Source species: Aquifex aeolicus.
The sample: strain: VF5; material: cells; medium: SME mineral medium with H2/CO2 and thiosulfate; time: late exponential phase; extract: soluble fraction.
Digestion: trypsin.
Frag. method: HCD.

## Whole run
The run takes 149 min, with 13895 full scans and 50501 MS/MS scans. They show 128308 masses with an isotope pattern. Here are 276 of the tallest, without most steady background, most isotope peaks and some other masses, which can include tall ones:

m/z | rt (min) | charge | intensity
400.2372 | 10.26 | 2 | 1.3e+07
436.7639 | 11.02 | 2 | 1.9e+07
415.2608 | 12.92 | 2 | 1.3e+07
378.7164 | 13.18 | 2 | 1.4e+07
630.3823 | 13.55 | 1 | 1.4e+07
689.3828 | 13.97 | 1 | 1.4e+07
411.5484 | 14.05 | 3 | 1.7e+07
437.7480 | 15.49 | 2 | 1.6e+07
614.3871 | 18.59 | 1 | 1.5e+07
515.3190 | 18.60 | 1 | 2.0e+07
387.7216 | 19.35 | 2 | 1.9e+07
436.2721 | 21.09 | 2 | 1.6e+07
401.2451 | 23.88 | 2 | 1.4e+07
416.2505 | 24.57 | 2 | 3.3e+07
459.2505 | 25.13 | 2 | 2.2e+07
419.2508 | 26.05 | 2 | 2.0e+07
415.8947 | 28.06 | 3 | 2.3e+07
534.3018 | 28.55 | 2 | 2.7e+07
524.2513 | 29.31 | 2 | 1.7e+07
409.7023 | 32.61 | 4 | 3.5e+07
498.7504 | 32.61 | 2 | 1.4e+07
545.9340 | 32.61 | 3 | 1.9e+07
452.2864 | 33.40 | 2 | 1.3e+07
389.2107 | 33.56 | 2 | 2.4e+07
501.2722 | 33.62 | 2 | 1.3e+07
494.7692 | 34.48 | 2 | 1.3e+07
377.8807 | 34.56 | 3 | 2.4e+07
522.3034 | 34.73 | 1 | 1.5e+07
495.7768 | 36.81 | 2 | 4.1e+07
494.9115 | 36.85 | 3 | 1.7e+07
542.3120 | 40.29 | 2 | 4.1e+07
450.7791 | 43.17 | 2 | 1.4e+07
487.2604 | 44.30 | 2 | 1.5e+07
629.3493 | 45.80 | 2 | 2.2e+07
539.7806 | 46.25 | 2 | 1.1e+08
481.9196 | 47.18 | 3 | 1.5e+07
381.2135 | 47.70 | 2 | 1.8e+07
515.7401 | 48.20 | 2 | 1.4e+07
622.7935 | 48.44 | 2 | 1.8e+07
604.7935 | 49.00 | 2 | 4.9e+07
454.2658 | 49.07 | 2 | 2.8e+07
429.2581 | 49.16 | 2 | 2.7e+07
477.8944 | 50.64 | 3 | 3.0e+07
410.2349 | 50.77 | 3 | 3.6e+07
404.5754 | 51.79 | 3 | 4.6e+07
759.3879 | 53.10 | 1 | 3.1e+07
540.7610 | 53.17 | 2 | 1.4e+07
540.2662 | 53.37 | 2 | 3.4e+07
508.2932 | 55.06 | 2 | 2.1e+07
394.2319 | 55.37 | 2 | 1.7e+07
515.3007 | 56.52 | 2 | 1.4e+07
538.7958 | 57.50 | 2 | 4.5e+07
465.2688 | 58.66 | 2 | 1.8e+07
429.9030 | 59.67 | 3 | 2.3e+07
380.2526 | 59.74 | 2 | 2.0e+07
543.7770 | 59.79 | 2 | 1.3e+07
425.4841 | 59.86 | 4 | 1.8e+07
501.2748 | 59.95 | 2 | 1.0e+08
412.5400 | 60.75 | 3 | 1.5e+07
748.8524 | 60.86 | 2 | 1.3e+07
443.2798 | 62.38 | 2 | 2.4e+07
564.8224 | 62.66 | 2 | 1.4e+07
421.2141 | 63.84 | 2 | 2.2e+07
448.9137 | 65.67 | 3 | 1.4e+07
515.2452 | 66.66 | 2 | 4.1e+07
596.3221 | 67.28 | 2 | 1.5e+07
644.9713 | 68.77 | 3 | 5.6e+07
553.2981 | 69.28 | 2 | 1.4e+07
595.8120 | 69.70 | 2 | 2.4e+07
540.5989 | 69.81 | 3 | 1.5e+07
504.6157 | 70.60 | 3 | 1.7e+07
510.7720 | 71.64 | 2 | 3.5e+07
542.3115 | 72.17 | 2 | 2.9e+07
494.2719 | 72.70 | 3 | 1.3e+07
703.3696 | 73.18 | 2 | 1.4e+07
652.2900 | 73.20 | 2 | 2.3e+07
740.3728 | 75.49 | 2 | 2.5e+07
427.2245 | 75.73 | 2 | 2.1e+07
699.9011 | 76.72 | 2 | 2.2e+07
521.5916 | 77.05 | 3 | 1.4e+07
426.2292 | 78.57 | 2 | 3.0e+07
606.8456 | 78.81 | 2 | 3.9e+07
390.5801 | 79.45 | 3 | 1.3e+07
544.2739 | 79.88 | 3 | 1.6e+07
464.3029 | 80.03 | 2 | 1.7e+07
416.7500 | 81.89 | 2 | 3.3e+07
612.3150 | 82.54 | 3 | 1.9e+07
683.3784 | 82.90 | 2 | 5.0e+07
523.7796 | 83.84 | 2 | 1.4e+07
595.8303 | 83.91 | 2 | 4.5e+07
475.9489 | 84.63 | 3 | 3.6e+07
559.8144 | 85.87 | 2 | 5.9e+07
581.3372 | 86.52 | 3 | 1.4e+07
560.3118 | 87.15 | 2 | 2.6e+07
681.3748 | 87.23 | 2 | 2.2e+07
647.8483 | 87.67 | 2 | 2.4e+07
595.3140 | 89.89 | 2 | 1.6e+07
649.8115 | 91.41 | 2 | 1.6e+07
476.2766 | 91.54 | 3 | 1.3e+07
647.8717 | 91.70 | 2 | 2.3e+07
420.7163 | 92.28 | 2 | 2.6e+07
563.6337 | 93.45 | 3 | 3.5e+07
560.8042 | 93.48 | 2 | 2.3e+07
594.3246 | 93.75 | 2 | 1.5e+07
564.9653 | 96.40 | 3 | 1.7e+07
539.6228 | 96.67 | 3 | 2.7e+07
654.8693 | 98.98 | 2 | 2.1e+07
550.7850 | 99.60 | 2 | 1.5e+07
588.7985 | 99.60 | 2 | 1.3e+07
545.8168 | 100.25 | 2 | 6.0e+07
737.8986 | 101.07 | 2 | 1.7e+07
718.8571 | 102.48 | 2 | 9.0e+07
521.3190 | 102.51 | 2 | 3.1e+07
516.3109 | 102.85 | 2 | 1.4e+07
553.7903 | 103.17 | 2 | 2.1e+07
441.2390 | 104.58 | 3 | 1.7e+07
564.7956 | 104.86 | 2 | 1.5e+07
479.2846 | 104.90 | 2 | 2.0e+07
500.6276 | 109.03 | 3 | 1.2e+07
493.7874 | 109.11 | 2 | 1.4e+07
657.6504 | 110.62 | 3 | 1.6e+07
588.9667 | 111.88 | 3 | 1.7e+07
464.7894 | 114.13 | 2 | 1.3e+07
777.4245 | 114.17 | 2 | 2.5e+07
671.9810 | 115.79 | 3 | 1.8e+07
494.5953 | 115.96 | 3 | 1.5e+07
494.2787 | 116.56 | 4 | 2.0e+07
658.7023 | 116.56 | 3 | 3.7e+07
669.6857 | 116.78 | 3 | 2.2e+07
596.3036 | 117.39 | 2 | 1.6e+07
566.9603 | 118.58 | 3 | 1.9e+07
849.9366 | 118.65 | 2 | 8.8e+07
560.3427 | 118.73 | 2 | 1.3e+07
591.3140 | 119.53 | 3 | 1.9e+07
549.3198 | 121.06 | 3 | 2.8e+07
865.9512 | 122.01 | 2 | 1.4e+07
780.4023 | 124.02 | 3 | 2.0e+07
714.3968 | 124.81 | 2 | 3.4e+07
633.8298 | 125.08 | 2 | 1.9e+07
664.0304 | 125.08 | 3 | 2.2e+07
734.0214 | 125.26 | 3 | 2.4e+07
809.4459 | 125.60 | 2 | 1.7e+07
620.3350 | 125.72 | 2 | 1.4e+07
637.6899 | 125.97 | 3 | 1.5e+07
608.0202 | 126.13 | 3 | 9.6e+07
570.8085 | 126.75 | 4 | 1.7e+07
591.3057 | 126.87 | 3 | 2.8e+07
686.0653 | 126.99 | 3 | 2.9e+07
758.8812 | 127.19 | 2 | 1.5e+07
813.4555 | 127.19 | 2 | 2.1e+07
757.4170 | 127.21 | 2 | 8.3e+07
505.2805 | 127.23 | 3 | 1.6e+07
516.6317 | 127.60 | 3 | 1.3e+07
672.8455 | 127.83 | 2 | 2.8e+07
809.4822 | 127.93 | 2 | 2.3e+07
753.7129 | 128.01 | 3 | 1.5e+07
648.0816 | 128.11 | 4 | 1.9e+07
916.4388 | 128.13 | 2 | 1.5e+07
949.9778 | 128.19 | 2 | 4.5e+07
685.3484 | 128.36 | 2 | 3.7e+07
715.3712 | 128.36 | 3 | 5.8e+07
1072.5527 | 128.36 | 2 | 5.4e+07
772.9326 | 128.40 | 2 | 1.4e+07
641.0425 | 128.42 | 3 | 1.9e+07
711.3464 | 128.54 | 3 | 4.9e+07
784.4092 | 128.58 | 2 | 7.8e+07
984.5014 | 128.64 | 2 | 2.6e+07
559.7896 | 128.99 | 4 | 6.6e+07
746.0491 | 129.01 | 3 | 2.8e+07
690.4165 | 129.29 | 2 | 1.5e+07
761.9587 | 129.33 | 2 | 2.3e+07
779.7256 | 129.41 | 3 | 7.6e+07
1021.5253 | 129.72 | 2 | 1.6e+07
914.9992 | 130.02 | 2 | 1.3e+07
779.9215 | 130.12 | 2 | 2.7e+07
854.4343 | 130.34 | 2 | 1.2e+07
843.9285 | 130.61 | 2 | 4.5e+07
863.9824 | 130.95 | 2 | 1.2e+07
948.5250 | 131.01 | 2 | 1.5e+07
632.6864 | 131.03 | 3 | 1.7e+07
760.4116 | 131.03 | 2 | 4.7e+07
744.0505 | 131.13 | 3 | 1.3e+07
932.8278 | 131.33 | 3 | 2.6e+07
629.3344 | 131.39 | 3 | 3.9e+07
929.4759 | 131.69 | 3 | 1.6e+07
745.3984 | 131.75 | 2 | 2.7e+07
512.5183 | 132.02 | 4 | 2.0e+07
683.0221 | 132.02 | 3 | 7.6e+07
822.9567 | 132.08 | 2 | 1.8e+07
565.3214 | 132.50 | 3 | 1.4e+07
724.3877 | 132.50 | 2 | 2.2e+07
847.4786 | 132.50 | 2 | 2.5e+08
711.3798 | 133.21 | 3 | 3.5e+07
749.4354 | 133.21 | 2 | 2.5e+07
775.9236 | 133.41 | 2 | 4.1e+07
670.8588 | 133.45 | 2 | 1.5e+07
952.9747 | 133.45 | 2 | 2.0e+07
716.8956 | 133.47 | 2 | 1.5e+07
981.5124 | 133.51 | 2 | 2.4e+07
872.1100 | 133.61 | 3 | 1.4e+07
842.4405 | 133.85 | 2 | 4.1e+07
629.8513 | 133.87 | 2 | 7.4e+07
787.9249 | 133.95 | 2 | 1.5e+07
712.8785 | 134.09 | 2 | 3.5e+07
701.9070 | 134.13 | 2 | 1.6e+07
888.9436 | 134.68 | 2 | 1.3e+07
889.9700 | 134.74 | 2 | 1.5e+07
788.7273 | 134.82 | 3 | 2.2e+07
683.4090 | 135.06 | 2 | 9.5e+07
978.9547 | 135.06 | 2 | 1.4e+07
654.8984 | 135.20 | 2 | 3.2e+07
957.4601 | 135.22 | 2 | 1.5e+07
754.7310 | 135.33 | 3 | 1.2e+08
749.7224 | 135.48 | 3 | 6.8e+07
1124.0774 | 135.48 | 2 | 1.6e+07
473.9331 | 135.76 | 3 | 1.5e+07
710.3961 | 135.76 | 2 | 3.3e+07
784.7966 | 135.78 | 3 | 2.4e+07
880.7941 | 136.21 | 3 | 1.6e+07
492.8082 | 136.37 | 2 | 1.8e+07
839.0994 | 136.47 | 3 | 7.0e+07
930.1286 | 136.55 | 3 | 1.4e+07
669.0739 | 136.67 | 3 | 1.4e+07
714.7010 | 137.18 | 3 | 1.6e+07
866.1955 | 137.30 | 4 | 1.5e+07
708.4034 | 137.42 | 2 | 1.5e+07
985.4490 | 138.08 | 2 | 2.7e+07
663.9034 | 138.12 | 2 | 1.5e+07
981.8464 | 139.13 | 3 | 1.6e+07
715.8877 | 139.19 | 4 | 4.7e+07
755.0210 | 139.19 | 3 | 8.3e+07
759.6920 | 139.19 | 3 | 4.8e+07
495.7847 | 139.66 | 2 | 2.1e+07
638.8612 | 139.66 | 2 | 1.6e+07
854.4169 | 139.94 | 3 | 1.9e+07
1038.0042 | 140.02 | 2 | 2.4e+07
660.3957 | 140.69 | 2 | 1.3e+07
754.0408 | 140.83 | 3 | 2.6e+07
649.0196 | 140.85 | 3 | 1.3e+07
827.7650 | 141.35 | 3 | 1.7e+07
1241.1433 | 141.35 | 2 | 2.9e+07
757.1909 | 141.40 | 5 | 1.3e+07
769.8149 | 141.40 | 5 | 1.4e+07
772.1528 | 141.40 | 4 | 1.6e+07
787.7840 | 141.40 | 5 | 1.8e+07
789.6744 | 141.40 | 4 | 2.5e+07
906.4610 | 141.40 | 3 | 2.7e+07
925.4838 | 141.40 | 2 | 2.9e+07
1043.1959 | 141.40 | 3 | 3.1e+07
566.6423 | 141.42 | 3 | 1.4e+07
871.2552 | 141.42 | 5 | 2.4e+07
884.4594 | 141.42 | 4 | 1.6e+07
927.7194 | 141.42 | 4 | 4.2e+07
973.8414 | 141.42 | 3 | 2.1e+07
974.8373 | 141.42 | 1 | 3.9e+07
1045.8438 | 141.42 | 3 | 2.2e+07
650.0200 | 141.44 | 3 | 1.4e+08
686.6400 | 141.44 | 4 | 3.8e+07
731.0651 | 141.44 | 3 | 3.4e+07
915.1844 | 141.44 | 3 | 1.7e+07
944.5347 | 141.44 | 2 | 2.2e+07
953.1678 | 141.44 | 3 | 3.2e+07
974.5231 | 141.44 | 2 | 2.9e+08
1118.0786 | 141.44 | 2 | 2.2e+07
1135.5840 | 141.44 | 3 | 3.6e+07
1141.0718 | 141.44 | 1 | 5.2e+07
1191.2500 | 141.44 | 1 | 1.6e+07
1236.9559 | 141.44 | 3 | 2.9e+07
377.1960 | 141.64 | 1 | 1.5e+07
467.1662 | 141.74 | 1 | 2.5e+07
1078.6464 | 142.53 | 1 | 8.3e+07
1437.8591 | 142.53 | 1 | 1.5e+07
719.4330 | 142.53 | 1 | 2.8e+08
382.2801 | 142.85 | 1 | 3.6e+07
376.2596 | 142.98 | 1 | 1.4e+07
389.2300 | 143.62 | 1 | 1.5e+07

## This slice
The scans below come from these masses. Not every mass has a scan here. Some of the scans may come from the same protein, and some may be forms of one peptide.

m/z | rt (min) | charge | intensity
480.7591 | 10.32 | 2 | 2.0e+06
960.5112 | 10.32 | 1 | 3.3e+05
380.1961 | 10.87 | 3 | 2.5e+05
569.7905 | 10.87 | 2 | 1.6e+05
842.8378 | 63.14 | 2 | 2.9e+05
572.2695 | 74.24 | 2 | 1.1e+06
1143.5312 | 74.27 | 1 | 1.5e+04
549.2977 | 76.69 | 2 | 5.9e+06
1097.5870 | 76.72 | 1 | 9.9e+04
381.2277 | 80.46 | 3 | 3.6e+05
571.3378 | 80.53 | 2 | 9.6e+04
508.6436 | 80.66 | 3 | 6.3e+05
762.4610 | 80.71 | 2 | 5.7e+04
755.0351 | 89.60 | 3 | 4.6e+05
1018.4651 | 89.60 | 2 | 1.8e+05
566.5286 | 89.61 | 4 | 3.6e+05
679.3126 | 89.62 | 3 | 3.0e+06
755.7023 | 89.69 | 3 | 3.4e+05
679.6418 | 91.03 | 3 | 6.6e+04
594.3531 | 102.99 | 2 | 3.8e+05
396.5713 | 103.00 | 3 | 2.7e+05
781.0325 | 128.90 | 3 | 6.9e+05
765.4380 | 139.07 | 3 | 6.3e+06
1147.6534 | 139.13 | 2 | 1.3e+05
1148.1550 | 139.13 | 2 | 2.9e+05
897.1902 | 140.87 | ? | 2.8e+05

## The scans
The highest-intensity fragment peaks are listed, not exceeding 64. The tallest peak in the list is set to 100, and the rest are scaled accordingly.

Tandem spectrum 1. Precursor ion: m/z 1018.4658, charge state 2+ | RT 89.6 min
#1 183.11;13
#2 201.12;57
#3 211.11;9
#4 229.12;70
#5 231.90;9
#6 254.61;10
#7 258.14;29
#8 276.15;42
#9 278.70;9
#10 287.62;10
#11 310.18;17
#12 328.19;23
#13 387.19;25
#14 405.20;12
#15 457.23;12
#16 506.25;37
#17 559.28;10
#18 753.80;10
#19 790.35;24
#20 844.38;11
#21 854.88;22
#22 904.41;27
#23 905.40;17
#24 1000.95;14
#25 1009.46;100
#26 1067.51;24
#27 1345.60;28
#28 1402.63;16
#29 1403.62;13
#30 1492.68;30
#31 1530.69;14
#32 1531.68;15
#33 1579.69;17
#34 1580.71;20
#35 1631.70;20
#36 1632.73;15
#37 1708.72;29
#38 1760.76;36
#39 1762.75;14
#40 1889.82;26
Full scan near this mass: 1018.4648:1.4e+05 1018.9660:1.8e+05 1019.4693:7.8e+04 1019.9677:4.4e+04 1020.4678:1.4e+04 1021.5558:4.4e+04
Assignment: EVVESFYDRYNQTEEK (0.99)
Protein: Glutamyl-tRNA(Gln) amidotransferase subunit A (gatA, O66610)
Peak assignments:
* 201.12 = a2
* 211.11 = b2-H2O
* 229.12 = b2
* 258.14 = y2-H2O
* 276.15 = y2
* 310.18 = b3-H2O
* 328.19 = b3
* 387.19 = y3-H2O
* 405.20 = y3
* 457.23 = b4
* 506.25 = y4
* 790.35 = y12²⁺
* 854.88 = y13²⁺
* 904.41 = y14²⁺
* 1009.46 = precursor-H2O²⁺
* 1067.51 = y8
* 1345.60 = y10
* 1402.63 = b11
* 1492.68 = y11
* 1530.69 = b12
* 1531.68 = b12 isotope
* 1579.69 = y12
* 1708.72 = y13
* 1760.76 = b14
* 1889.82 = b15

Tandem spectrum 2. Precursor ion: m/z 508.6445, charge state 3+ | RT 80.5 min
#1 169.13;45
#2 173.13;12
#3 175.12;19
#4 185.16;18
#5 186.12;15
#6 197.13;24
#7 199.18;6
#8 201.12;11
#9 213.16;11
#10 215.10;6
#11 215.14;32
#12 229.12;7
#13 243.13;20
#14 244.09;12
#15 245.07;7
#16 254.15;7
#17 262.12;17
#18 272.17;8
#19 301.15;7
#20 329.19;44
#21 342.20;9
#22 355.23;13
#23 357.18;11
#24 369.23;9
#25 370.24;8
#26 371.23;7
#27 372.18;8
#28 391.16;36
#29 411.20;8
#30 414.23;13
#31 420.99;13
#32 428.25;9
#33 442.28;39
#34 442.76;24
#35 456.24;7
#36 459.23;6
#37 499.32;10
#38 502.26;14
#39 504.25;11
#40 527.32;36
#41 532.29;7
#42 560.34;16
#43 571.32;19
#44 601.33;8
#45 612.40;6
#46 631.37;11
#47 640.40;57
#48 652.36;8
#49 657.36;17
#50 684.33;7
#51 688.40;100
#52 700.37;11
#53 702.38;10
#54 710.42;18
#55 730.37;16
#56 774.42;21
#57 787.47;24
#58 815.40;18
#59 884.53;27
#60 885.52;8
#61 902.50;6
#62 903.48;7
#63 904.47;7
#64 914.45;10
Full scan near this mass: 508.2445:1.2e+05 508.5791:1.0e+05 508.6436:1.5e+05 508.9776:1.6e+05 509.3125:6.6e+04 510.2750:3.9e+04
Assignment: GKEVLIPVGATAQIK (0.99)
Protein: Putative prefoldin subunit alpha (aq_759, O66961)
Peak assignments:
* 186.12 = b2
* 254.15 = int. PVG
* 301.15 = int. TAQ
* 342.20 = int. EVL
* 369.23 = b7²⁺
* 370.24 = y3-H2O
* 371.23 = y3-NH3
* 414.23 = b4
* 442.76 = y9²⁺
* 499.32 = a5
* 527.32 = b5
* 560.34 = y5
* 631.37 = y6
* 640.40 = b6
* 688.40 = y7
* 787.47 = y8
* 884.53 = y9

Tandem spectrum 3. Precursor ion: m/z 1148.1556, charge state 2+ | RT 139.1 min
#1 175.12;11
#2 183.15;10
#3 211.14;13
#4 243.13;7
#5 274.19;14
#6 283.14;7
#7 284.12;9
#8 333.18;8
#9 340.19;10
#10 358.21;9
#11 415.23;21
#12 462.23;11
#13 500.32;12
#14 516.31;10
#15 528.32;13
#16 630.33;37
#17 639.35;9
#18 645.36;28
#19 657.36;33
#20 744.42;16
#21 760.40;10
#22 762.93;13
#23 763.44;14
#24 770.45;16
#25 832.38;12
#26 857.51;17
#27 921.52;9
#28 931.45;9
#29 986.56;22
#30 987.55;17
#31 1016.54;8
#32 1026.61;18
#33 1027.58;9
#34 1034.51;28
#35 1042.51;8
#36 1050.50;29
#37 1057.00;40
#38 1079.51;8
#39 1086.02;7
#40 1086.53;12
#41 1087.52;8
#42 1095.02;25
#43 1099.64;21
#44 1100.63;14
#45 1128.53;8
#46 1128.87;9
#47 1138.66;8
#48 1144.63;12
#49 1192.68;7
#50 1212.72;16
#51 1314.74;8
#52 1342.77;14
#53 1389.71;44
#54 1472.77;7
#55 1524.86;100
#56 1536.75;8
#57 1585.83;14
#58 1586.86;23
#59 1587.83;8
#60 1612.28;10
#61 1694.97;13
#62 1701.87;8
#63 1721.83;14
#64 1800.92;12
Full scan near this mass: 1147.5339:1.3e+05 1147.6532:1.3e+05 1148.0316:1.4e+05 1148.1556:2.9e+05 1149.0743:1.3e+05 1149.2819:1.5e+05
Assignment: ELPLFGIPIAVKDNILVEGEK picked at isotope +1 (0.99)
Protein: Glutamyl-tRNA(Gln) amidotransferase subunit A (gatA, O66610)
Peak assignments:
* 243.13 = b2
* 333.18 = y3
* 340.19 = b3
* 358.21 = int. PLF
* 415.23 = int. PLFG
* 528.32 = int. PLFGI
* 639.35 = b6-H2O
* 657.36 = b6
* 762.93 = y14²⁺
* 763.44 = y14²⁺ isotope
* 770.45 = b7
* 921.52 = y17²⁺
* 1016.54 = y9
* 1138.66 = precursor-H2O²⁺
* 1144.63 = y10
* 1314.74 = y12
* 1524.86 = y14
* 1694.97 = y16

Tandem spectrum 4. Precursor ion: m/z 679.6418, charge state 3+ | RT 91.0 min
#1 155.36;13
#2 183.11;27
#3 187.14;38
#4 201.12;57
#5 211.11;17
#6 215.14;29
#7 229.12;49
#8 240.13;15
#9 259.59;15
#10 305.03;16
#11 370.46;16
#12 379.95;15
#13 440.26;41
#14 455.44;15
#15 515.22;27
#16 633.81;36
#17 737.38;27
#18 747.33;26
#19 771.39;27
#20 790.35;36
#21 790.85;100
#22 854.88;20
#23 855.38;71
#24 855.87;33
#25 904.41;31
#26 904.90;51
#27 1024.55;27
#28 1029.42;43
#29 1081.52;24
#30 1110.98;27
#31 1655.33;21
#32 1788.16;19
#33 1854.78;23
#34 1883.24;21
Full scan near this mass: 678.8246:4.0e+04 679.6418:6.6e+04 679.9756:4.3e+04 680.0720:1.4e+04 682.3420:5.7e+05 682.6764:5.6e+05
Compared with scan 1, the neutral mass is about 0.99 Da heavier. The peaks in common include scan 1's b2. Moved by the same mass, divided by the ion's charge: scan 1's y12²⁺ to 790.85, y13²⁺ to 855.38, y14²⁺ to 904.90.
Assignment: EVVESFYDRYN[+0.9840]QTEEK (0.65); alternatively EVVESFYDRYNQ[+0.9840]TEEK (0.15)
Localization is not certain.
Protein: Glutamyl-tRNA(Gln) amidotransferase subunit A (gatA, O66610)
Peak assignments (first sequence):
* 201.12 = a2
* 211.11 = b2-H2O
* 229.12 = b2
* 747.33 = y11²⁺
* 790.85 = y12²⁺
* 855.38 = y13²⁺
* 904.90 = y14²⁺

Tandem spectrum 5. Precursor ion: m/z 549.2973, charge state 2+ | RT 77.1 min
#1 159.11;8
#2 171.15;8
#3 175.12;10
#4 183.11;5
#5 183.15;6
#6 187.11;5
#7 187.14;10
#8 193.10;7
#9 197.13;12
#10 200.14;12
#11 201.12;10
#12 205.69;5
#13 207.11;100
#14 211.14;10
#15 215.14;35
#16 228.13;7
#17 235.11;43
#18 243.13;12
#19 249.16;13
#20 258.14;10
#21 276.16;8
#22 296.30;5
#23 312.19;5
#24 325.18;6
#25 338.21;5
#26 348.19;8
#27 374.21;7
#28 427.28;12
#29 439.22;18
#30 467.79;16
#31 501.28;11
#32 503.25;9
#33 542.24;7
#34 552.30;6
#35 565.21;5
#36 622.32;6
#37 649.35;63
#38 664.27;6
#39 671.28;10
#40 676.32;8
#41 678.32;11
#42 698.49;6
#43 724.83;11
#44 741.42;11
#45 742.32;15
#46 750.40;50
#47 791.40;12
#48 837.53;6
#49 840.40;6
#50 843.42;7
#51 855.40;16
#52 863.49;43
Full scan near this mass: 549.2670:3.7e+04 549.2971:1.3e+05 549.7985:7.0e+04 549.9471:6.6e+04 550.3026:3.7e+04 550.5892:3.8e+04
Assignment: AYITPLYEK (0.99)
Protein: a variant or close relative of Glutamyl-tRNA(Gln) amidotransferase subunit A (gatA, O66610)
Peak assignments:
* 183.15 = int. PL-CO
* 187.14 = int. IT-CO
* 197.13 = int. IT-H2O
* 207.11 = a2
* 211.14 = int. PL
* 215.14 = int. IT
* 235.11 = b2
* 258.14 = y2-H2O
* 276.16 = y2
* 312.19 = int. ITP
* 325.18 = y5²⁺
* 348.19 = b3
* 374.21 = int. PLY
* 439.22 = y3
* 503.25 = int. PLYE
* 552.30 = y4
* 649.35 = y5
* 750.40 = y6
* 863.49 = y7

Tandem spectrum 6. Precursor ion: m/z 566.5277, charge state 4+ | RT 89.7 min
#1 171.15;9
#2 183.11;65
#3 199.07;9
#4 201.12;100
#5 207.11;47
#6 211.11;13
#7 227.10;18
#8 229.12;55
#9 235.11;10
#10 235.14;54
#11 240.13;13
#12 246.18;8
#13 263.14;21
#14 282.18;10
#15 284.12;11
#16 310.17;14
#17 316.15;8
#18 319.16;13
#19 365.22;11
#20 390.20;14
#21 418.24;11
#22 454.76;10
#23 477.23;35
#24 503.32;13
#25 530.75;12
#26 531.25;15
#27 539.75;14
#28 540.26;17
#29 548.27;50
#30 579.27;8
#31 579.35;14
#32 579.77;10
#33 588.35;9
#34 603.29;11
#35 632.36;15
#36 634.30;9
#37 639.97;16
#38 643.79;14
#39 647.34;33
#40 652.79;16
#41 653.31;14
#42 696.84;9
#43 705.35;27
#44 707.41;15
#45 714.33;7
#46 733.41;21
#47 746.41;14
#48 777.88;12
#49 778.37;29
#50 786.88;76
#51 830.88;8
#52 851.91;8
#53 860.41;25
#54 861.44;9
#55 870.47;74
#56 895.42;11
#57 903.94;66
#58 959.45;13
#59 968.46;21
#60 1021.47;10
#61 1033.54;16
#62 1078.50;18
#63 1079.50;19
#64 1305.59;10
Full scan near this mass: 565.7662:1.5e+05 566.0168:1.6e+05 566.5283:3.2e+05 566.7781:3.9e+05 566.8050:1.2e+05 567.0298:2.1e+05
Against scan 1, the neutral mass is about 227.16 Da heavier. The peaks in common include scan 1's b2. Moved by the same mass, divided by the ion's charge: that scan's y2 to 503.32 (y4 here), y3 to 632.36 (y5 here), y4 to 733.41 (y6 here), y12²⁺ to 903.94 (y14²⁺ here), y13²⁺ to 968.46 (y15²⁺ here).
Assignment: EVVESFYDRYNQTEEKVK (0.99)
Protein: Glutamyl-tRNA(Gln) amidotransferase subunit A (gatA, O66610)
Peak assignments:
* 201.12 = a2
* 211.11 = b2-H2O
* 229.12 = b2
* 246.18 = y2
* 310.17 = b3-H2O
* 316.15 = int. VES
* 503.32 = y4
* 632.36 = y5
* 696.84 = y11-NH3²⁺
* 705.35 = y11²⁺
* 733.41 = y6
* 777.88 = y12-H2O²⁺
* 778.37 = y12-NH3²⁺
* 786.88 = y12²⁺
* 851.91 = y13-NH3²⁺
* 860.41 = y13²⁺
* 895.42 = y14-NH3²⁺
* 903.94 = y14²⁺
* 959.45 = y15-H2O²⁺
* 968.46 = y15²⁺

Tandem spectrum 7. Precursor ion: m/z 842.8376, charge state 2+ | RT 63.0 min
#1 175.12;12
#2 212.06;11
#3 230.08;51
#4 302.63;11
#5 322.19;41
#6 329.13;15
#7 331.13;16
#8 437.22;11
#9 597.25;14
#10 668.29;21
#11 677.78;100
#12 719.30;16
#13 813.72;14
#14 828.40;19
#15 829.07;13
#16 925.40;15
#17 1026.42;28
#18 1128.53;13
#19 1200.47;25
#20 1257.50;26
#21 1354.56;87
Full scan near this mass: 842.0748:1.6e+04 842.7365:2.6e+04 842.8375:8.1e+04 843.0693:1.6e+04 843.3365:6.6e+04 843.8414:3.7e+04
Assignment: unassigned

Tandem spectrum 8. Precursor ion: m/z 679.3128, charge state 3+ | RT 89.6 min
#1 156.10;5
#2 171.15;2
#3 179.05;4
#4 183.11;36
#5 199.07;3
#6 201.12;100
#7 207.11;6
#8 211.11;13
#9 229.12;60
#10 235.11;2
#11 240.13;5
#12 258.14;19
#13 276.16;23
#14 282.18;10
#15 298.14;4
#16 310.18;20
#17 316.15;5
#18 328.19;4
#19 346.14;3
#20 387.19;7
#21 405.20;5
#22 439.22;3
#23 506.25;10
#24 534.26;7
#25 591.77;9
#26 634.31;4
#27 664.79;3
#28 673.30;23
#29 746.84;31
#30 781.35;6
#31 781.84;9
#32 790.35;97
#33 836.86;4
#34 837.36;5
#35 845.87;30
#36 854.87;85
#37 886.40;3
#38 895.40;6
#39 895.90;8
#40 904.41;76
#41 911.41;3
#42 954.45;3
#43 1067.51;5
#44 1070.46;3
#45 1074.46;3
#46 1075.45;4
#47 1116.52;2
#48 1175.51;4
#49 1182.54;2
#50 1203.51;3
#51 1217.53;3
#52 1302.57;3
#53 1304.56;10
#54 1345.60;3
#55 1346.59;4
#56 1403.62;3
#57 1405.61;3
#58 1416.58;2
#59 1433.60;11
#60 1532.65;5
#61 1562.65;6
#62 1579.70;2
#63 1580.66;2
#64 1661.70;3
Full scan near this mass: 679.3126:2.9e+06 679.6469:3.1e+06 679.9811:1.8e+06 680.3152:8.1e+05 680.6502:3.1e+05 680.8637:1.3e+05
The same neutral mass as scan 1, at another charge and at about the same time. The peaks in common include that scan's y3, y4, y8, y10, y12, y12²⁺, y13²⁺ and y14²⁺.
Assignment: EVVESFYDRYNQTEEK (0.99)
Protein: Glutamyl-tRNA(Gln) amidotransferase subunit A (gatA, O66610)
Peak assignments:
* 201.12 = a2
* 207.11 = int. SF-CO
* 211.11 = b2-H2O
* 229.12 = b2
* 235.11 = int. SF
* 258.14 = y2-H2O
* 276.16 = y2
* 298.14 = int. VES-H2O
* 310.18 = b3-H2O
* 316.15 = int. VES
* 328.19 = b3
* 387.19 = y3-H2O
* 405.20 = y3
* 439.22 = b4-H2O
* 506.25 = y4
* 534.26 = y8²⁺
* 591.77 = y9²⁺
* 634.31 = y5
* 664.79 = y10-NH3²⁺
* 673.30 = y10²⁺
* 746.84 = y11²⁺
* 781.35 = y12-H2O²⁺
* 781.84 = y12-NH3²⁺
* 790.35 = y12²⁺
* 845.87 = y13-H2O²⁺
* 854.87 = y13²⁺
* 895.40 = y14-H2O²⁺
* 895.90 = y14-NH3²⁺
* 904.41 = y14²⁺
* 911.41 = y7
* 1067.51 = y8
* 1182.54 = y9
* 1345.60 = y10
* 1579.70 = y12

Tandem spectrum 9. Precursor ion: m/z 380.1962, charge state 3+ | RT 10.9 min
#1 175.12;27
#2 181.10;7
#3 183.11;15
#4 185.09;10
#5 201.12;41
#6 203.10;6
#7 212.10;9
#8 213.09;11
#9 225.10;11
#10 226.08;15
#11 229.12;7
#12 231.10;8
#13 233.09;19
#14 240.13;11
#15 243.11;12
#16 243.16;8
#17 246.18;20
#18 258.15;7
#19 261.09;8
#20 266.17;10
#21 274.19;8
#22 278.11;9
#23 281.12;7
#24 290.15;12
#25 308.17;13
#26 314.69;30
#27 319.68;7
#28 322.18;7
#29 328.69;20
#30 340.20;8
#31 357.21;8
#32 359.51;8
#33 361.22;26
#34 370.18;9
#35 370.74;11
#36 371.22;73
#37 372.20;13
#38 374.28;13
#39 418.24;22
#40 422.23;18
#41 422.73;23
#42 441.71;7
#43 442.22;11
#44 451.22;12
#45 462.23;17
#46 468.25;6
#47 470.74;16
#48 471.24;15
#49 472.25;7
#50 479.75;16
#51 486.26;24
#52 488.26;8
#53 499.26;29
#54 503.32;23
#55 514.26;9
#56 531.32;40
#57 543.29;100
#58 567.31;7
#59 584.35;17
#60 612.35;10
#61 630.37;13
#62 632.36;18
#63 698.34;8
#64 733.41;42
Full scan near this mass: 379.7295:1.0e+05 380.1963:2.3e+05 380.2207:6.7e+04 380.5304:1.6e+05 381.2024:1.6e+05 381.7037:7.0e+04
Against scan 6, the neutral mass is about 1124.51 Da lighter. Recurring here: that scan's y2, y4, y5 and y6.
Assignment: YNQTEEKVK (0.99)
Protein: Glutamyl-tRNA(Gln) amidotransferase subunit A (gatA, O66610)
Peak assignments:
* 243.16 = y4-H2O²⁺
* 246.18 = y2
* 261.09 = b2-NH3
* 278.11 = b2
* 308.17 = y5-NH3²⁺
* 357.21 = int. EKV
* 374.28 = y3
* 422.23 = y7-H2O²⁺
* 422.73 = y7-NH3²⁺
* 479.75 = y8-NH3²⁺
* 488.26 = y8²⁺
* 503.32 = y4
* 632.36 = y5
* 733.41 = y6

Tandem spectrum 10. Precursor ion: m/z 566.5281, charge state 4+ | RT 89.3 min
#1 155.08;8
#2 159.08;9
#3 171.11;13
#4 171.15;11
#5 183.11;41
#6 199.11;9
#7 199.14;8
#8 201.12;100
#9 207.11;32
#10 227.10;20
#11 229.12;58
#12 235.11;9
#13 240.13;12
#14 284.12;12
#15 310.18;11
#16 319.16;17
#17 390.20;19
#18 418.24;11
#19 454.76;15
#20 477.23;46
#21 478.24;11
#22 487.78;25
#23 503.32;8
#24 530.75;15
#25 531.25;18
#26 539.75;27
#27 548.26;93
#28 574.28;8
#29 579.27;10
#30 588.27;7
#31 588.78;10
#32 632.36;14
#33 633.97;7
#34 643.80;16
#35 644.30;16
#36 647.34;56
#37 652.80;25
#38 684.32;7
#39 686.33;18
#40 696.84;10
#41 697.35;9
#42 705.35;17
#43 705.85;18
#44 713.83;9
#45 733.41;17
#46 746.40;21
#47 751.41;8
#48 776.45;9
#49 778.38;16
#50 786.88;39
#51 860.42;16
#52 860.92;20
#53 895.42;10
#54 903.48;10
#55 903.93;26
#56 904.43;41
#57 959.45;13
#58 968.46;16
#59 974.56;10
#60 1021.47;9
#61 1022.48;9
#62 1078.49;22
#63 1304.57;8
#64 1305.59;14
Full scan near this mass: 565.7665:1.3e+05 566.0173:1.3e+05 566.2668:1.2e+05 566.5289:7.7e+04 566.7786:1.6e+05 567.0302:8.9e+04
The same precursor as scan 6 and at about the same time. The peaks in common include scan 6's y4, y5, y6, y11²⁺, y12²⁺, y13²⁺, y14²⁺ and y15²⁺.
Assignment: EVVESFYDRYNQTEEKVK (0.99)
Protein: Glutamyl-tRNA(Gln) amidotransferase subunit A (gatA, O66610)
Peak assignments:
* 201.12 = a2
* 229.12 = b2
* 310.18 = b3-H2O
* 503.32 = y4
* 632.36 = y5
* 696.84 = y11-NH3²⁺
* 705.35 = y11²⁺
* 705.85 = y11²⁺ isotope
* 733.41 = y6
* 778.38 = y12-NH3²⁺
* 786.88 = y12²⁺
* 860.42 = y13²⁺
* 860.92 = y13²⁺ isotope
* 895.42 = y14-NH3²⁺
* 903.93 = y14²⁺
* 904.43 = y14²⁺ isotope
* 959.45 = y15-H2O²⁺
* 968.46 = y15²⁺

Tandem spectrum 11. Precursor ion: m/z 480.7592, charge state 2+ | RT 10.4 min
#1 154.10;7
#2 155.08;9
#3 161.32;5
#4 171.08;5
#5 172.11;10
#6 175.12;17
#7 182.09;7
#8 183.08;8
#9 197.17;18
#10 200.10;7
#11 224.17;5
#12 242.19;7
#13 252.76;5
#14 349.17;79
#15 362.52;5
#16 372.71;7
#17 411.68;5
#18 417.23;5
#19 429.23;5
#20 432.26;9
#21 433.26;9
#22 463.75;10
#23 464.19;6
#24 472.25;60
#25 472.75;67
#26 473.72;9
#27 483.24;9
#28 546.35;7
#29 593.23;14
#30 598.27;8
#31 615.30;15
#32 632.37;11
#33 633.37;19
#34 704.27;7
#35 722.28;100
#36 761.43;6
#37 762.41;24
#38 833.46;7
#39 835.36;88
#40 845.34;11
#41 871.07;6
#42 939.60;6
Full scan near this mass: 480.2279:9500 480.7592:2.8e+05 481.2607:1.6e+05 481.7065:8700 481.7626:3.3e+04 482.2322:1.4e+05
Assignment: QAESLKER (0.90)
Protein: Glutamyl-tRNA(Gln) amidotransferase subunit A (gatA, O66610)
Peak assignments:
* 172.11 = a2
* 175.12 = y1
* 182.09 = b2-H2O
* 183.08 = b2-NH3
* 200.10 = b2
* 432.26 = y3
* 632.37 = y5

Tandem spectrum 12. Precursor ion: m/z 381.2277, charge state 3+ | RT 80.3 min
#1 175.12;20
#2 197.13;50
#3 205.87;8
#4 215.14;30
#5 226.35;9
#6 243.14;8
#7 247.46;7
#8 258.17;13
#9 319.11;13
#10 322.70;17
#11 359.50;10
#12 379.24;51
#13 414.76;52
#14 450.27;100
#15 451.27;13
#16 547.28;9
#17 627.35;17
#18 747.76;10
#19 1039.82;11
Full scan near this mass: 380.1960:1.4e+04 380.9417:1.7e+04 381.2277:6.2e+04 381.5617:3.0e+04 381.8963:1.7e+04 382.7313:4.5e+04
Assignment: EIAALEALRR (0.99)
Protein: Putative prefoldin subunit alpha (aq_759, O66961)
Peak assignments:
* 175.12 = y1
* 215.14 = a2
* 243.14 = b2
* 258.17 = y4²⁺
* 322.70 = y5²⁺
* 379.24 = y6²⁺
* 414.76 = y7²⁺
* 450.27 = y8²⁺
* 627.35 = y5-NH3

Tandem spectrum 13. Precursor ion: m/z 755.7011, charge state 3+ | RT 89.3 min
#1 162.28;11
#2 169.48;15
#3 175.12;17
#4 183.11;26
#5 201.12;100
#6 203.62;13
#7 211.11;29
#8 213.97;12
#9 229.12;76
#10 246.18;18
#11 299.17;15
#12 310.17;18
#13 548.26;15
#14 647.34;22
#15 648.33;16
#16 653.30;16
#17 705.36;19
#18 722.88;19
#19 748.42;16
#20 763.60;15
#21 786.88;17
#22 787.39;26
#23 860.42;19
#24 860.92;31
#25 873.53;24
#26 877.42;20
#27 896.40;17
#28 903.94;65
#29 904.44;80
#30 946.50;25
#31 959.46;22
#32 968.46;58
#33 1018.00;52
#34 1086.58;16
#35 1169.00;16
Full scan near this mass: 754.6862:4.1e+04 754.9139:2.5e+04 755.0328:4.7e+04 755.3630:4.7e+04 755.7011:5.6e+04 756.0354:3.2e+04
Assignment: EVVESFYDRYNQTEEKVK picked at isotope +2 (0.90)
Protein: Glutamyl-tRNA(Gln) amidotransferase subunit A (gatA, O66610)
Peak assignments:
* 201.12 = a2
* 211.11 = b2-H2O
* 229.12 = b2
* 246.18 = y2
* 310.17 = b3-H2O
* 705.36 = y11²⁺
* 786.88 = y12²⁺
* 860.42 = y13²⁺
* 860.92 = y13²⁺ isotope
* 903.94 = y14²⁺
* 904.44 = y14²⁺ isotope
* 959.46 = y15-H2O²⁺
* 968.46 = y15²⁺
* 1018.00 = y16²⁺

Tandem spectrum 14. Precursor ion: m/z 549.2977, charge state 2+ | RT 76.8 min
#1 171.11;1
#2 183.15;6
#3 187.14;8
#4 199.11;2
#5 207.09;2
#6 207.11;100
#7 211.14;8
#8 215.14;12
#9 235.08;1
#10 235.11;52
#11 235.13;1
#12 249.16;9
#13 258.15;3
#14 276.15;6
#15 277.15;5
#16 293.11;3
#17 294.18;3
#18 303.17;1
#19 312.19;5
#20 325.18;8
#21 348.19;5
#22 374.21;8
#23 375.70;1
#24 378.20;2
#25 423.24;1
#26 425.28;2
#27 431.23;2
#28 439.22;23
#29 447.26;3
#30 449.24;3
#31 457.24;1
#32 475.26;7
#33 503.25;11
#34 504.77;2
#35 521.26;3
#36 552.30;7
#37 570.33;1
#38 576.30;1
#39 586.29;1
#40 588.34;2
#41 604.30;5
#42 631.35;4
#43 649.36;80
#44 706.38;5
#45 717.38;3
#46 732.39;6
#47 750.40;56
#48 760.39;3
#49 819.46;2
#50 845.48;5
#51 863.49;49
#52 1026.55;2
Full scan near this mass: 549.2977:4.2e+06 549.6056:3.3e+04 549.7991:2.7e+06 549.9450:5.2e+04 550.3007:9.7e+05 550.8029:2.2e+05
The same precursor as scan 5 and at about the same time. The peaks in common include scan 5's b3, y2, y3, y4, y5, y5²⁺, y6 and y7.
Assignment: AYITPLYEK (0.99)
Protein: a variant or close relative of Glutamyl-tRNA(Gln) amidotransferase subunit A (gatA, O66610)
Peak assignments:
* 171.11 = int. TP-CO
* 183.15 = int. PL-CO
* 187.14 = int. IT-CO
* 199.11 = int. TP
* 207.11 = a2
* 211.14 = int. PL
* 215.14 = int. IT
* 235.11 = b2
* 249.16 = int. YI-CO
* 258.15 = y2-H2O
* 276.15 = y2
* 277.15 = int. YI
* 293.11 = int. YE
* 294.18 = int. ITP-H2O
* 312.19 = int. ITP
* 325.18 = y5²⁺
* 348.19 = b3
* 374.21 = int. PLY
* 375.70 = y6²⁺
* 378.20 = int. YIT
* 423.24 = y7-H2O²⁺
* 425.28 = int. ITPL
* 431.23 = b4-H2O
* 439.22 = y3
* 449.24 = b4
* 475.26 = int. YITP
* 503.25 = int. PLYE
* 504.77 = y8-H2O²⁺
* 552.30 = y4
* 631.35 = y5-H2O
* 649.36 = y5
* 732.39 = y6-H2O
* 750.40 = y6
* 845.48 = y7-H2O
* 863.49 = y7
* 1026.55 = y8

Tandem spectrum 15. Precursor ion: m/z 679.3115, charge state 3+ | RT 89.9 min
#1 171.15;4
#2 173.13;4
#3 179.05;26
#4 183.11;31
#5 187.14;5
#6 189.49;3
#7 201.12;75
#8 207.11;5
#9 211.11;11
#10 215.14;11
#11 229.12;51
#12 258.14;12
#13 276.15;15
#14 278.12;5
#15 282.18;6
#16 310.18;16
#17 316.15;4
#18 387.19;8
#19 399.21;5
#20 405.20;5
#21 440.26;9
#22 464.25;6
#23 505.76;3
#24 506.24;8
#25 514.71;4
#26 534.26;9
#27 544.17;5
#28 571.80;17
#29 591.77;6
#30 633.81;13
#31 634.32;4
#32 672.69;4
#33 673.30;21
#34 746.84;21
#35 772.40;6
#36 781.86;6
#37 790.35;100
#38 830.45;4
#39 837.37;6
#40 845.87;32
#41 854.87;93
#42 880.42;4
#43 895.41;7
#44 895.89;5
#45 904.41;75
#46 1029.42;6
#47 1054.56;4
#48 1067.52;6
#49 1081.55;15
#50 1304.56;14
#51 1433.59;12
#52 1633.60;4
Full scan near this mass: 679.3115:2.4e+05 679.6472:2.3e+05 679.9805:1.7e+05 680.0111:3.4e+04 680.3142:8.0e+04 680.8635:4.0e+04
The same precursor as scan 8 and at about the same time. The peaks in common include scan 8's y8, y8²⁺, y9²⁺, y10²⁺, y11²⁺, y12²⁺, y13²⁺ and y14²⁺.
Assignment: EVVESFYDRYNQTEEK (0.99)
Protein: Glutamyl-tRNA(Gln) amidotransferase subunit A (gatA, O66610)
Peak assignments:
* 201.12 = a2
* 211.11 = b2-H2O
* 229.12 = b2
* 258.14 = y2-H2O
* 276.15 = y2
* 310.18 = b3-H2O
* 316.15 = int. VES
* 387.19 = y3-H2O
* 405.20 = y3
* 506.24 = y4
* 534.26 = y8²⁺
* 591.77 = y9²⁺
* 673.30 = y10²⁺
* 746.84 = y11²⁺
* 790.35 = y12²⁺
* 845.87 = y13-H2O²⁺
* 854.87 = y13²⁺
* 895.41 = y14-H2O²⁺
* 895.89 = y14-NH3²⁺
* 904.41 = y14²⁺
* 1067.52 = y8

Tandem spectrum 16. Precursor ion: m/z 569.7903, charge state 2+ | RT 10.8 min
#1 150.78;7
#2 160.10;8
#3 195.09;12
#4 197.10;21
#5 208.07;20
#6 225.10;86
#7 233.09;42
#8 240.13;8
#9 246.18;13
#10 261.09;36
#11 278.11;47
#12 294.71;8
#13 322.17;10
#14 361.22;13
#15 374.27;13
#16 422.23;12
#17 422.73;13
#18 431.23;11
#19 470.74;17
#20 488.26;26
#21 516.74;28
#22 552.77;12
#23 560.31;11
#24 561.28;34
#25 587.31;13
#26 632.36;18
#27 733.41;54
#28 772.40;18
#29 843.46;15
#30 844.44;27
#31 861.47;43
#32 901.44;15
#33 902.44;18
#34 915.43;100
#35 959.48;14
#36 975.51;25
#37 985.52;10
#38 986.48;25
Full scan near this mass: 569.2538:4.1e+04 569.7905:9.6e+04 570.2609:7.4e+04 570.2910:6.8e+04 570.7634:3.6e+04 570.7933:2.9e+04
The same neutral mass as scan 9, in a different charge state and at about the same time. Recurring here: scan 9's b2, y2, y3, y5, y6 and y8²⁺.
Assignment: YNQTEEKVK (0.99)
Protein: Glutamyl-tRNA(Gln) amidotransferase subunit A (gatA, O66610)
Peak assignments:
* 246.18 = y2
* 261.09 = b2-NH3
* 278.11 = b2
* 374.27 = y3
* 422.23 = y7-H2O²⁺
* 422.73 = y7-NH3²⁺
* 431.23 = y7²⁺
* 488.26 = y8²⁺
* 561.28 = precursor-NH3²⁺
* 632.36 = y5
* 733.41 = y6
* 843.46 = y7-H2O
* 844.44 = y7-NH3
* 861.47 = y7
* 975.51 = y8

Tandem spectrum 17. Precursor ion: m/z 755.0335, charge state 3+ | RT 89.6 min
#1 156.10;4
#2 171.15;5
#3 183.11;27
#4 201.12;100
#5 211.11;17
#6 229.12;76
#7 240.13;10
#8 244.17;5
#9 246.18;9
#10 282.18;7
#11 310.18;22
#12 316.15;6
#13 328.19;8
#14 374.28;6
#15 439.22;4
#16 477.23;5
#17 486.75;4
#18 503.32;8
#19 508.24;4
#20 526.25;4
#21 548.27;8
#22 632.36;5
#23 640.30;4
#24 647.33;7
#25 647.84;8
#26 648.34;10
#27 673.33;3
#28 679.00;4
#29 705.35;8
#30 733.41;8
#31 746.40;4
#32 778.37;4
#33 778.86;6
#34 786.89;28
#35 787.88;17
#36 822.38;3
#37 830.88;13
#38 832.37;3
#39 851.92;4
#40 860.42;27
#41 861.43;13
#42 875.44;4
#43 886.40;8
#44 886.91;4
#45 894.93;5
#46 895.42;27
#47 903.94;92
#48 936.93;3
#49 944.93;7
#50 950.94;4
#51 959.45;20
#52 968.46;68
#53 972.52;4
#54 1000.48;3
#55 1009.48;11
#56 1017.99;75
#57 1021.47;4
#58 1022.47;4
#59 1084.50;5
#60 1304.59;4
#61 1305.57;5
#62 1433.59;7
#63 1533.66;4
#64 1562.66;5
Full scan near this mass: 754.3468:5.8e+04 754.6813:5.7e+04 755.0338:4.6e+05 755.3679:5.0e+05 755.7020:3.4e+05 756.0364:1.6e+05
The same neutral mass as scan 6, at another charge and at about the same time. The peaks in common include scan 6's y4, y5, y6, y11²⁺, y12²⁺, y13²⁺, y14²⁺ and y15²⁺.
Assignment: EVVESFYDRYNQTEEKVK (0.99)
Protein: Glutamyl-tRNA(Gln) amidotransferase subunit A (gatA, O66610)
Peak assignments:
* 201.12 = a2
* 211.11 = b2-H2O
* 229.12 = b2
* 246.18 = y2
* 310.18 = b3-H2O
* 316.15 = int. VES
* 328.19 = b3
* 374.28 = y3
* 439.22 = b4-H2O
* 503.32 = y4
* 526.25 = b5-H2O
* 632.36 = y5
* 647.84 = y10²⁺
* 648.34 = y10²⁺ isotope
* 679.00 = y16³⁺
* 705.35 = y11²⁺
* 733.41 = y6
* 778.37 = y12-NH3²⁺
* 786.89 = y12²⁺
* 860.42 = y13²⁺
* 894.93 = y14-H2O²⁺
* 895.42 = y14-NH3²⁺
* 903.94 = y14²⁺
* 959.45 = y15-H2O²⁺
* 968.46 = y15²⁺
* 1017.99 = y16²⁺

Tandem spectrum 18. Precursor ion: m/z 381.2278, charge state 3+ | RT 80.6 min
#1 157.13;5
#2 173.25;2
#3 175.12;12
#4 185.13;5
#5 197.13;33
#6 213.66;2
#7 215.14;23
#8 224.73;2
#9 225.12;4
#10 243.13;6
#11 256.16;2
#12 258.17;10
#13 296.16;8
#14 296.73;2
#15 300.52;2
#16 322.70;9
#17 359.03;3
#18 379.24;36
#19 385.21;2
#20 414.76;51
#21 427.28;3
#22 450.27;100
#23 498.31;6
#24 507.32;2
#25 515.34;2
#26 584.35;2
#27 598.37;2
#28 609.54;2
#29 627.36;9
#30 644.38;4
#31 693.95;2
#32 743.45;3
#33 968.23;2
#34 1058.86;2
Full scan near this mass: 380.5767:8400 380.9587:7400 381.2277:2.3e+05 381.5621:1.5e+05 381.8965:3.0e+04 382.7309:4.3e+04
Same precursor as scan 12 and at about the same time. Recurring here: that scan's b2, y1, y4²⁺, y5²⁺, y6²⁺, y7²⁺ and y8²⁺.
Assignment: EIAALEALRR (0.99)
Protein: Putative prefoldin subunit alpha (aq_759, O66961)
Peak assignments:
* 157.13 = int. IA-CO
* 175.12 = y1
* 185.13 = int. IA
* 215.14 = a2
* 225.12 = b2-H2O
* 243.13 = b2
* 256.16 = int. IAA
* 258.17 = y4²⁺
* 296.16 = b3-H2O
* 300.52 = y8³⁺
* 322.70 = y5²⁺
* 379.24 = y6²⁺
* 385.21 = b4
* 414.76 = y7²⁺
* 427.28 = y3-NH3
* 450.27 = y8²⁺
* 498.31 = y4-NH3
* 515.34 = y4
* 627.36 = y5-NH3
* 644.38 = y5

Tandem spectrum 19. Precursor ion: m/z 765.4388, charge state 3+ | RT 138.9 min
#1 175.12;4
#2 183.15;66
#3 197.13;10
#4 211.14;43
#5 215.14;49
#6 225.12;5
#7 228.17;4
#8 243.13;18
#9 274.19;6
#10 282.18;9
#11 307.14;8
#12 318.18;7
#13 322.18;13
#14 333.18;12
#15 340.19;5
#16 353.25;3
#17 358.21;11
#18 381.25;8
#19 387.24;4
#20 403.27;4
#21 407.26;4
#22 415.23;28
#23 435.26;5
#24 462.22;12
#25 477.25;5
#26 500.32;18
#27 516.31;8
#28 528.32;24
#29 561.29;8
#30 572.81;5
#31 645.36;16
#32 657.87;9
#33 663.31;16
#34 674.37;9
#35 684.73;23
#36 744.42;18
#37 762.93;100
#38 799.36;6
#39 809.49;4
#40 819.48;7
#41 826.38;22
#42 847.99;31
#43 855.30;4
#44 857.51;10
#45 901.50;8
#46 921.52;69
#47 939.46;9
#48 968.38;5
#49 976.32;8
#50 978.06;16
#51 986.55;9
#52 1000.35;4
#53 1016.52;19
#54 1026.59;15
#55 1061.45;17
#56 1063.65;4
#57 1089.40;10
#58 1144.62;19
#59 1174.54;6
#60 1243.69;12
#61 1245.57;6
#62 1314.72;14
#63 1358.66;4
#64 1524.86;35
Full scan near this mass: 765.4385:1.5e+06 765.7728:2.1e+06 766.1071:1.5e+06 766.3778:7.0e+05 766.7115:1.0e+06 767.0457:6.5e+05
Assignment: ELPLFGIPIAVKDNILVEGEK (0.99)
Protein: Glutamyl-tRNA(Gln) amidotransferase subunit A (gatA, O66610)
Peak assignments:
* 183.15 = int. LP-CO
* 211.14 = int. LP
* 215.14 = a2
* 225.12 = b2-H2O
* 228.17 = int. VK
* 243.13 = b2
* 282.18 = int. PIA
* 318.18 = int. LFG
* 322.18 = b3-H2O
* 333.18 = y3
* 340.19 = b3
* 358.21 = int. PLF
* 381.25 = int. GIPI
* 415.23 = int. PLFG
* 435.26 = b4-H2O
* 462.22 = y4
* 528.32 = int. PLFGI
* 561.29 = y5
* 572.81 = y10²⁺
* 657.87 = y12²⁺
* 674.37 = y6
* 684.73 = y19³⁺
* 762.93 = y14²⁺
* 819.48 = y15²⁺
* 847.99 = y16²⁺
* 901.50 = y8
* 921.52 = y17²⁺
* 978.06 = y18²⁺
* 1016.52 = y9
* 1026.59 = y19²⁺
* 1144.62 = y10
* 1243.69 = y11
* 1314.72 = y12
* 1524.86 = y14

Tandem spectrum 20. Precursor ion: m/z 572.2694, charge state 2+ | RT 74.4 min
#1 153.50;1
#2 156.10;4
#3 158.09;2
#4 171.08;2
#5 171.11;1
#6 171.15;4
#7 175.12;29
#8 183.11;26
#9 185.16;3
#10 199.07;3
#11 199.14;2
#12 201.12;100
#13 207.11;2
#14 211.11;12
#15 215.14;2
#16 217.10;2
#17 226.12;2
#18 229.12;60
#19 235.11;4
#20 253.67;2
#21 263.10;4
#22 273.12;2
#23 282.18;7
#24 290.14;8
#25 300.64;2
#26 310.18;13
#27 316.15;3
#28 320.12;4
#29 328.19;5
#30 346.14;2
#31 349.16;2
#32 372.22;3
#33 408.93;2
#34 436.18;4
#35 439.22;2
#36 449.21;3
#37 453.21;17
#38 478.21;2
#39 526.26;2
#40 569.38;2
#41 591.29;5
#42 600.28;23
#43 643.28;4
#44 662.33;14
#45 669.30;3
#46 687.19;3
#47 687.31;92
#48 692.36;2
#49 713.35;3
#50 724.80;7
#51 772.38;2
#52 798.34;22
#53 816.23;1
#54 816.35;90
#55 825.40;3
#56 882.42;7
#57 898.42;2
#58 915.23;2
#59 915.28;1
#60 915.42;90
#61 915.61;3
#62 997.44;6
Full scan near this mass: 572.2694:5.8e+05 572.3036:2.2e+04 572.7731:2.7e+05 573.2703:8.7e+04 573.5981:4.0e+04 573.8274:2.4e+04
Relative to scan 8, the neutral mass is about 892.39 Da lighter. Shared peaks include scan 8's b2 and b3. Moved by the same mass, divided by the ion's charge: scan 8's y8 to 175.12 (y1 here), y9 to 290.14 (y2 here), y10 to 453.21 (y3 here), y11²⁺ to 300.64 (y4²⁺ here), y12 to 687.31 (y5 here).
Assignment: EVVESFYDR (0.99)
Protein: Glutamyl-tRNA(Gln) amidotransferase subunit A (gatA, O66610)
Peak assignments:
* 158.09 = y1-NH3
* 171.15 = int. VV-CO
* 175.12 = y1
* 199.14 = int. VV
* 201.12 = a2
* 207.11 = int. SF-CO
* 211.11 = b2-H2O
* 217.10 = int. SF-H2O
* 229.12 = b2
* 235.11 = int. SF
* 273.12 = y2-NH3
* 290.14 = y2
* 300.64 = y4²⁺
* 310.18 = b3-H2O
* 316.15 = int. VES
* 328.19 = b3
* 436.18 = y3-NH3
* 439.22 = b4-H2O
* 449.21 = y7-H2O²⁺
* 453.21 = y3
* 600.28 = y4
* 669.30 = y5-H2O
* 687.31 = y5
* 798.34 = y6-H2O
* 816.35 = y6
* 915.42 = y7

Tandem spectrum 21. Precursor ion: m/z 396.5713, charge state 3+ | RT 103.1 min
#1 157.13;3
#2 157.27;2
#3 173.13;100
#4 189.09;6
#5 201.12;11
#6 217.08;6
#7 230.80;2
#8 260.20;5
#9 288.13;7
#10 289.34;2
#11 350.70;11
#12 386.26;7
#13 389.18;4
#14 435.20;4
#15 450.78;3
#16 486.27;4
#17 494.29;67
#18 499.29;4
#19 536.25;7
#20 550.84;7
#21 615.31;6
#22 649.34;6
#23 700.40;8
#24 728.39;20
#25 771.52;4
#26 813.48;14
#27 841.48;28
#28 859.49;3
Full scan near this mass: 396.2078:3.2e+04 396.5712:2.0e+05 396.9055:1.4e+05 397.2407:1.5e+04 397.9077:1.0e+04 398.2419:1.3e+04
Assignment: SLSELRELLK (0.99)
Protein: Glutamyl-tRNA(Gln) amidotransferase subunit A (gatA, O66610)
Peak assignments:
* 173.13 = a2
* 189.09 = int. SE-CO
* 201.12 = b2
* 217.08 = int. SE
* 260.20 = y2
* 386.26 = y6²⁺
* 450.78 = y7²⁺
* 486.27 = int. SELR
* 494.29 = y8²⁺
* 550.84 = y9²⁺
* 771.52 = y6

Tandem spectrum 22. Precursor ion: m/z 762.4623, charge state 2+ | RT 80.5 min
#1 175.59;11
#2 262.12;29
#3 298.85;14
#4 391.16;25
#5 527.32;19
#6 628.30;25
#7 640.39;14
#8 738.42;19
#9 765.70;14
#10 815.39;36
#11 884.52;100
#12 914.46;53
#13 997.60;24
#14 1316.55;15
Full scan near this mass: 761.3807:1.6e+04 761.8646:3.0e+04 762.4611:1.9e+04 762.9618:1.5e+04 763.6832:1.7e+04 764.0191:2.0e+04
Same neutral mass as scan 2, in a different charge state and at about the same time. The peaks in common include that scan's b5, b6 and y9.
Assignment: GKEVLIPVGATAQIK (0.60)
Protein: Putative prefoldin subunit alpha (aq_759, O66961), if the peptide is right
Peak assignments:
* 527.32 = b5
* 640.39 = b6
* 884.52 = y9
* 997.60 = y10

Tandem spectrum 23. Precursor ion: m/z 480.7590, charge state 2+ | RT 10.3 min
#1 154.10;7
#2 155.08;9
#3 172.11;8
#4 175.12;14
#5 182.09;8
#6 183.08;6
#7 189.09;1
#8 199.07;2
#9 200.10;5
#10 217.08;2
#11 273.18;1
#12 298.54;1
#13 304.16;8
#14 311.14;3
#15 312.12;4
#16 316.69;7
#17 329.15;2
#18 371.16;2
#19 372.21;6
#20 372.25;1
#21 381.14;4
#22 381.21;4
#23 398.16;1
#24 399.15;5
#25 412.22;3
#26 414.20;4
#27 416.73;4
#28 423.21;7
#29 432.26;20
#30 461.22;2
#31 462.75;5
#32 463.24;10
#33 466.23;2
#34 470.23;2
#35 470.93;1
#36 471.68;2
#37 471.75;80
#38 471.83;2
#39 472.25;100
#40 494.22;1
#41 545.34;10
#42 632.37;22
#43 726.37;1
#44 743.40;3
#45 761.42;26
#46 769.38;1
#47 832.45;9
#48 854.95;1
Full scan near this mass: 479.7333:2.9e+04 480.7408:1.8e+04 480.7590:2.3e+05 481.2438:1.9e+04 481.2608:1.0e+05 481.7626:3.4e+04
Same precursor as scan 11 and at about the same time. The peaks in common include scan 11's b2, y1, y3 and y5.
Assignment: QAESLKER (0.99)
Protein: Glutamyl-tRNA(Gln) amidotransferase subunit A (gatA, O66610)
Peak assignments:
* 172.11 = a2
* 175.12 = y1
* 182.09 = b2-H2O
* 183.08 = b2-NH3
* 189.09 = int. ES-CO
* 199.07 = int. ES-H2O
* 200.10 = b2
* 217.08 = int. ES
* 273.18 = y4²⁺
* 304.16 = y2
* 311.14 = b3-H2O
* 312.12 = b3-NH3
* 316.69 = y5²⁺
* 329.15 = b3
* 372.21 = y6-H2O²⁺
* 381.21 = y6²⁺
* 398.16 = b4-H2O
* 399.15 = b4-NH3
* 416.73 = y7²⁺
* 432.26 = y3
* 471.75 = precursor-H2O²⁺
* 472.25 = precursor-NH3²⁺
* 545.34 = y4
* 632.37 = y5
* 761.42 = y6
* 832.45 = y7

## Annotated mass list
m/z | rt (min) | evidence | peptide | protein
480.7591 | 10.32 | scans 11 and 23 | QAESLKER | gatA
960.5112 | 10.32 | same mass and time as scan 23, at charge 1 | QAESLKER | gatA
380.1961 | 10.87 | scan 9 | YNQTEEKVK | gatA
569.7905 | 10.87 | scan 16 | YNQTEEKVK | gatA
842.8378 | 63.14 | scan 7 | not assigned | -
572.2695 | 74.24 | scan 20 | EVVESFYDR | gatA
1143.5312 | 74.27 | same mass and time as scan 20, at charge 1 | EVVESFYDR | gatA
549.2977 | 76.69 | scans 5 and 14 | AYITPLYEK | a variant or close relative of gatA
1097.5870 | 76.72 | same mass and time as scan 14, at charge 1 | AYITPLYEK | a variant or close relative of gatA
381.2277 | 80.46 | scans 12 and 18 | EIAALEALRR | aq_759
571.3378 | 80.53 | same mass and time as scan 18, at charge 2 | EIAALEALRR | aq_759
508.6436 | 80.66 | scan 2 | GKEVLIPVGATAQIK | aq_759
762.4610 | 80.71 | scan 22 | GKEVLIPVGATAQIK (uncertain) | aq_759, if the peptide is right
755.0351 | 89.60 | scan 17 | EVVESFYDRYNQTEEKVK | gatA
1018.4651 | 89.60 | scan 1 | EVVESFYDRYNQTEEK | gatA
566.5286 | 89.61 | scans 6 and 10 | EVVESFYDRYNQTEEKVK | gatA
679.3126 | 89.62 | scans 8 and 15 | EVVESFYDRYNQTEEK | gatA
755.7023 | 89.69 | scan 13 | EVVESFYDRYNQTEEKVK picked at isotope +2 | gatA
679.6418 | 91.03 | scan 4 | EVVESFYDRYN[+0.9840]QTEEK (site uncertain) | gatA
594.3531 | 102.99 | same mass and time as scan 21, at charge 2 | SLSELRELLK | gatA
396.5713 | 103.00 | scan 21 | SLSELRELLK | gatA
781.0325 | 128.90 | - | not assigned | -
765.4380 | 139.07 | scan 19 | ELPLFGIPIAVKDNILVEGEK | gatA
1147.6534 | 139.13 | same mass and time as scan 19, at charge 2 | ELPLFGIPIAVKDNILVEGEK | gatA
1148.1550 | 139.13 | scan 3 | ELPLFGIPIAVKDNILVEGEK picked at isotope +1 | gatA
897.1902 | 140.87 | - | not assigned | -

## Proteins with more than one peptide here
- Scans 1, 3, 4, 5, 6, 8, 9, 10, 11, 13, 14, 15, 16, 17, 19, 20, 21 and 23: 8 peptides of Glutamyl-tRNA(Gln) amidotransferase subunit A (gatA, O66610) or of its close relatives.
- Scans 2, 12 and 18: 2 peptides of Putative prefoldin subunit alpha (aq_759, O66961). These scans cover residues 63-77 and 110-119 of its 149 residues. Scan 22 may belong here too.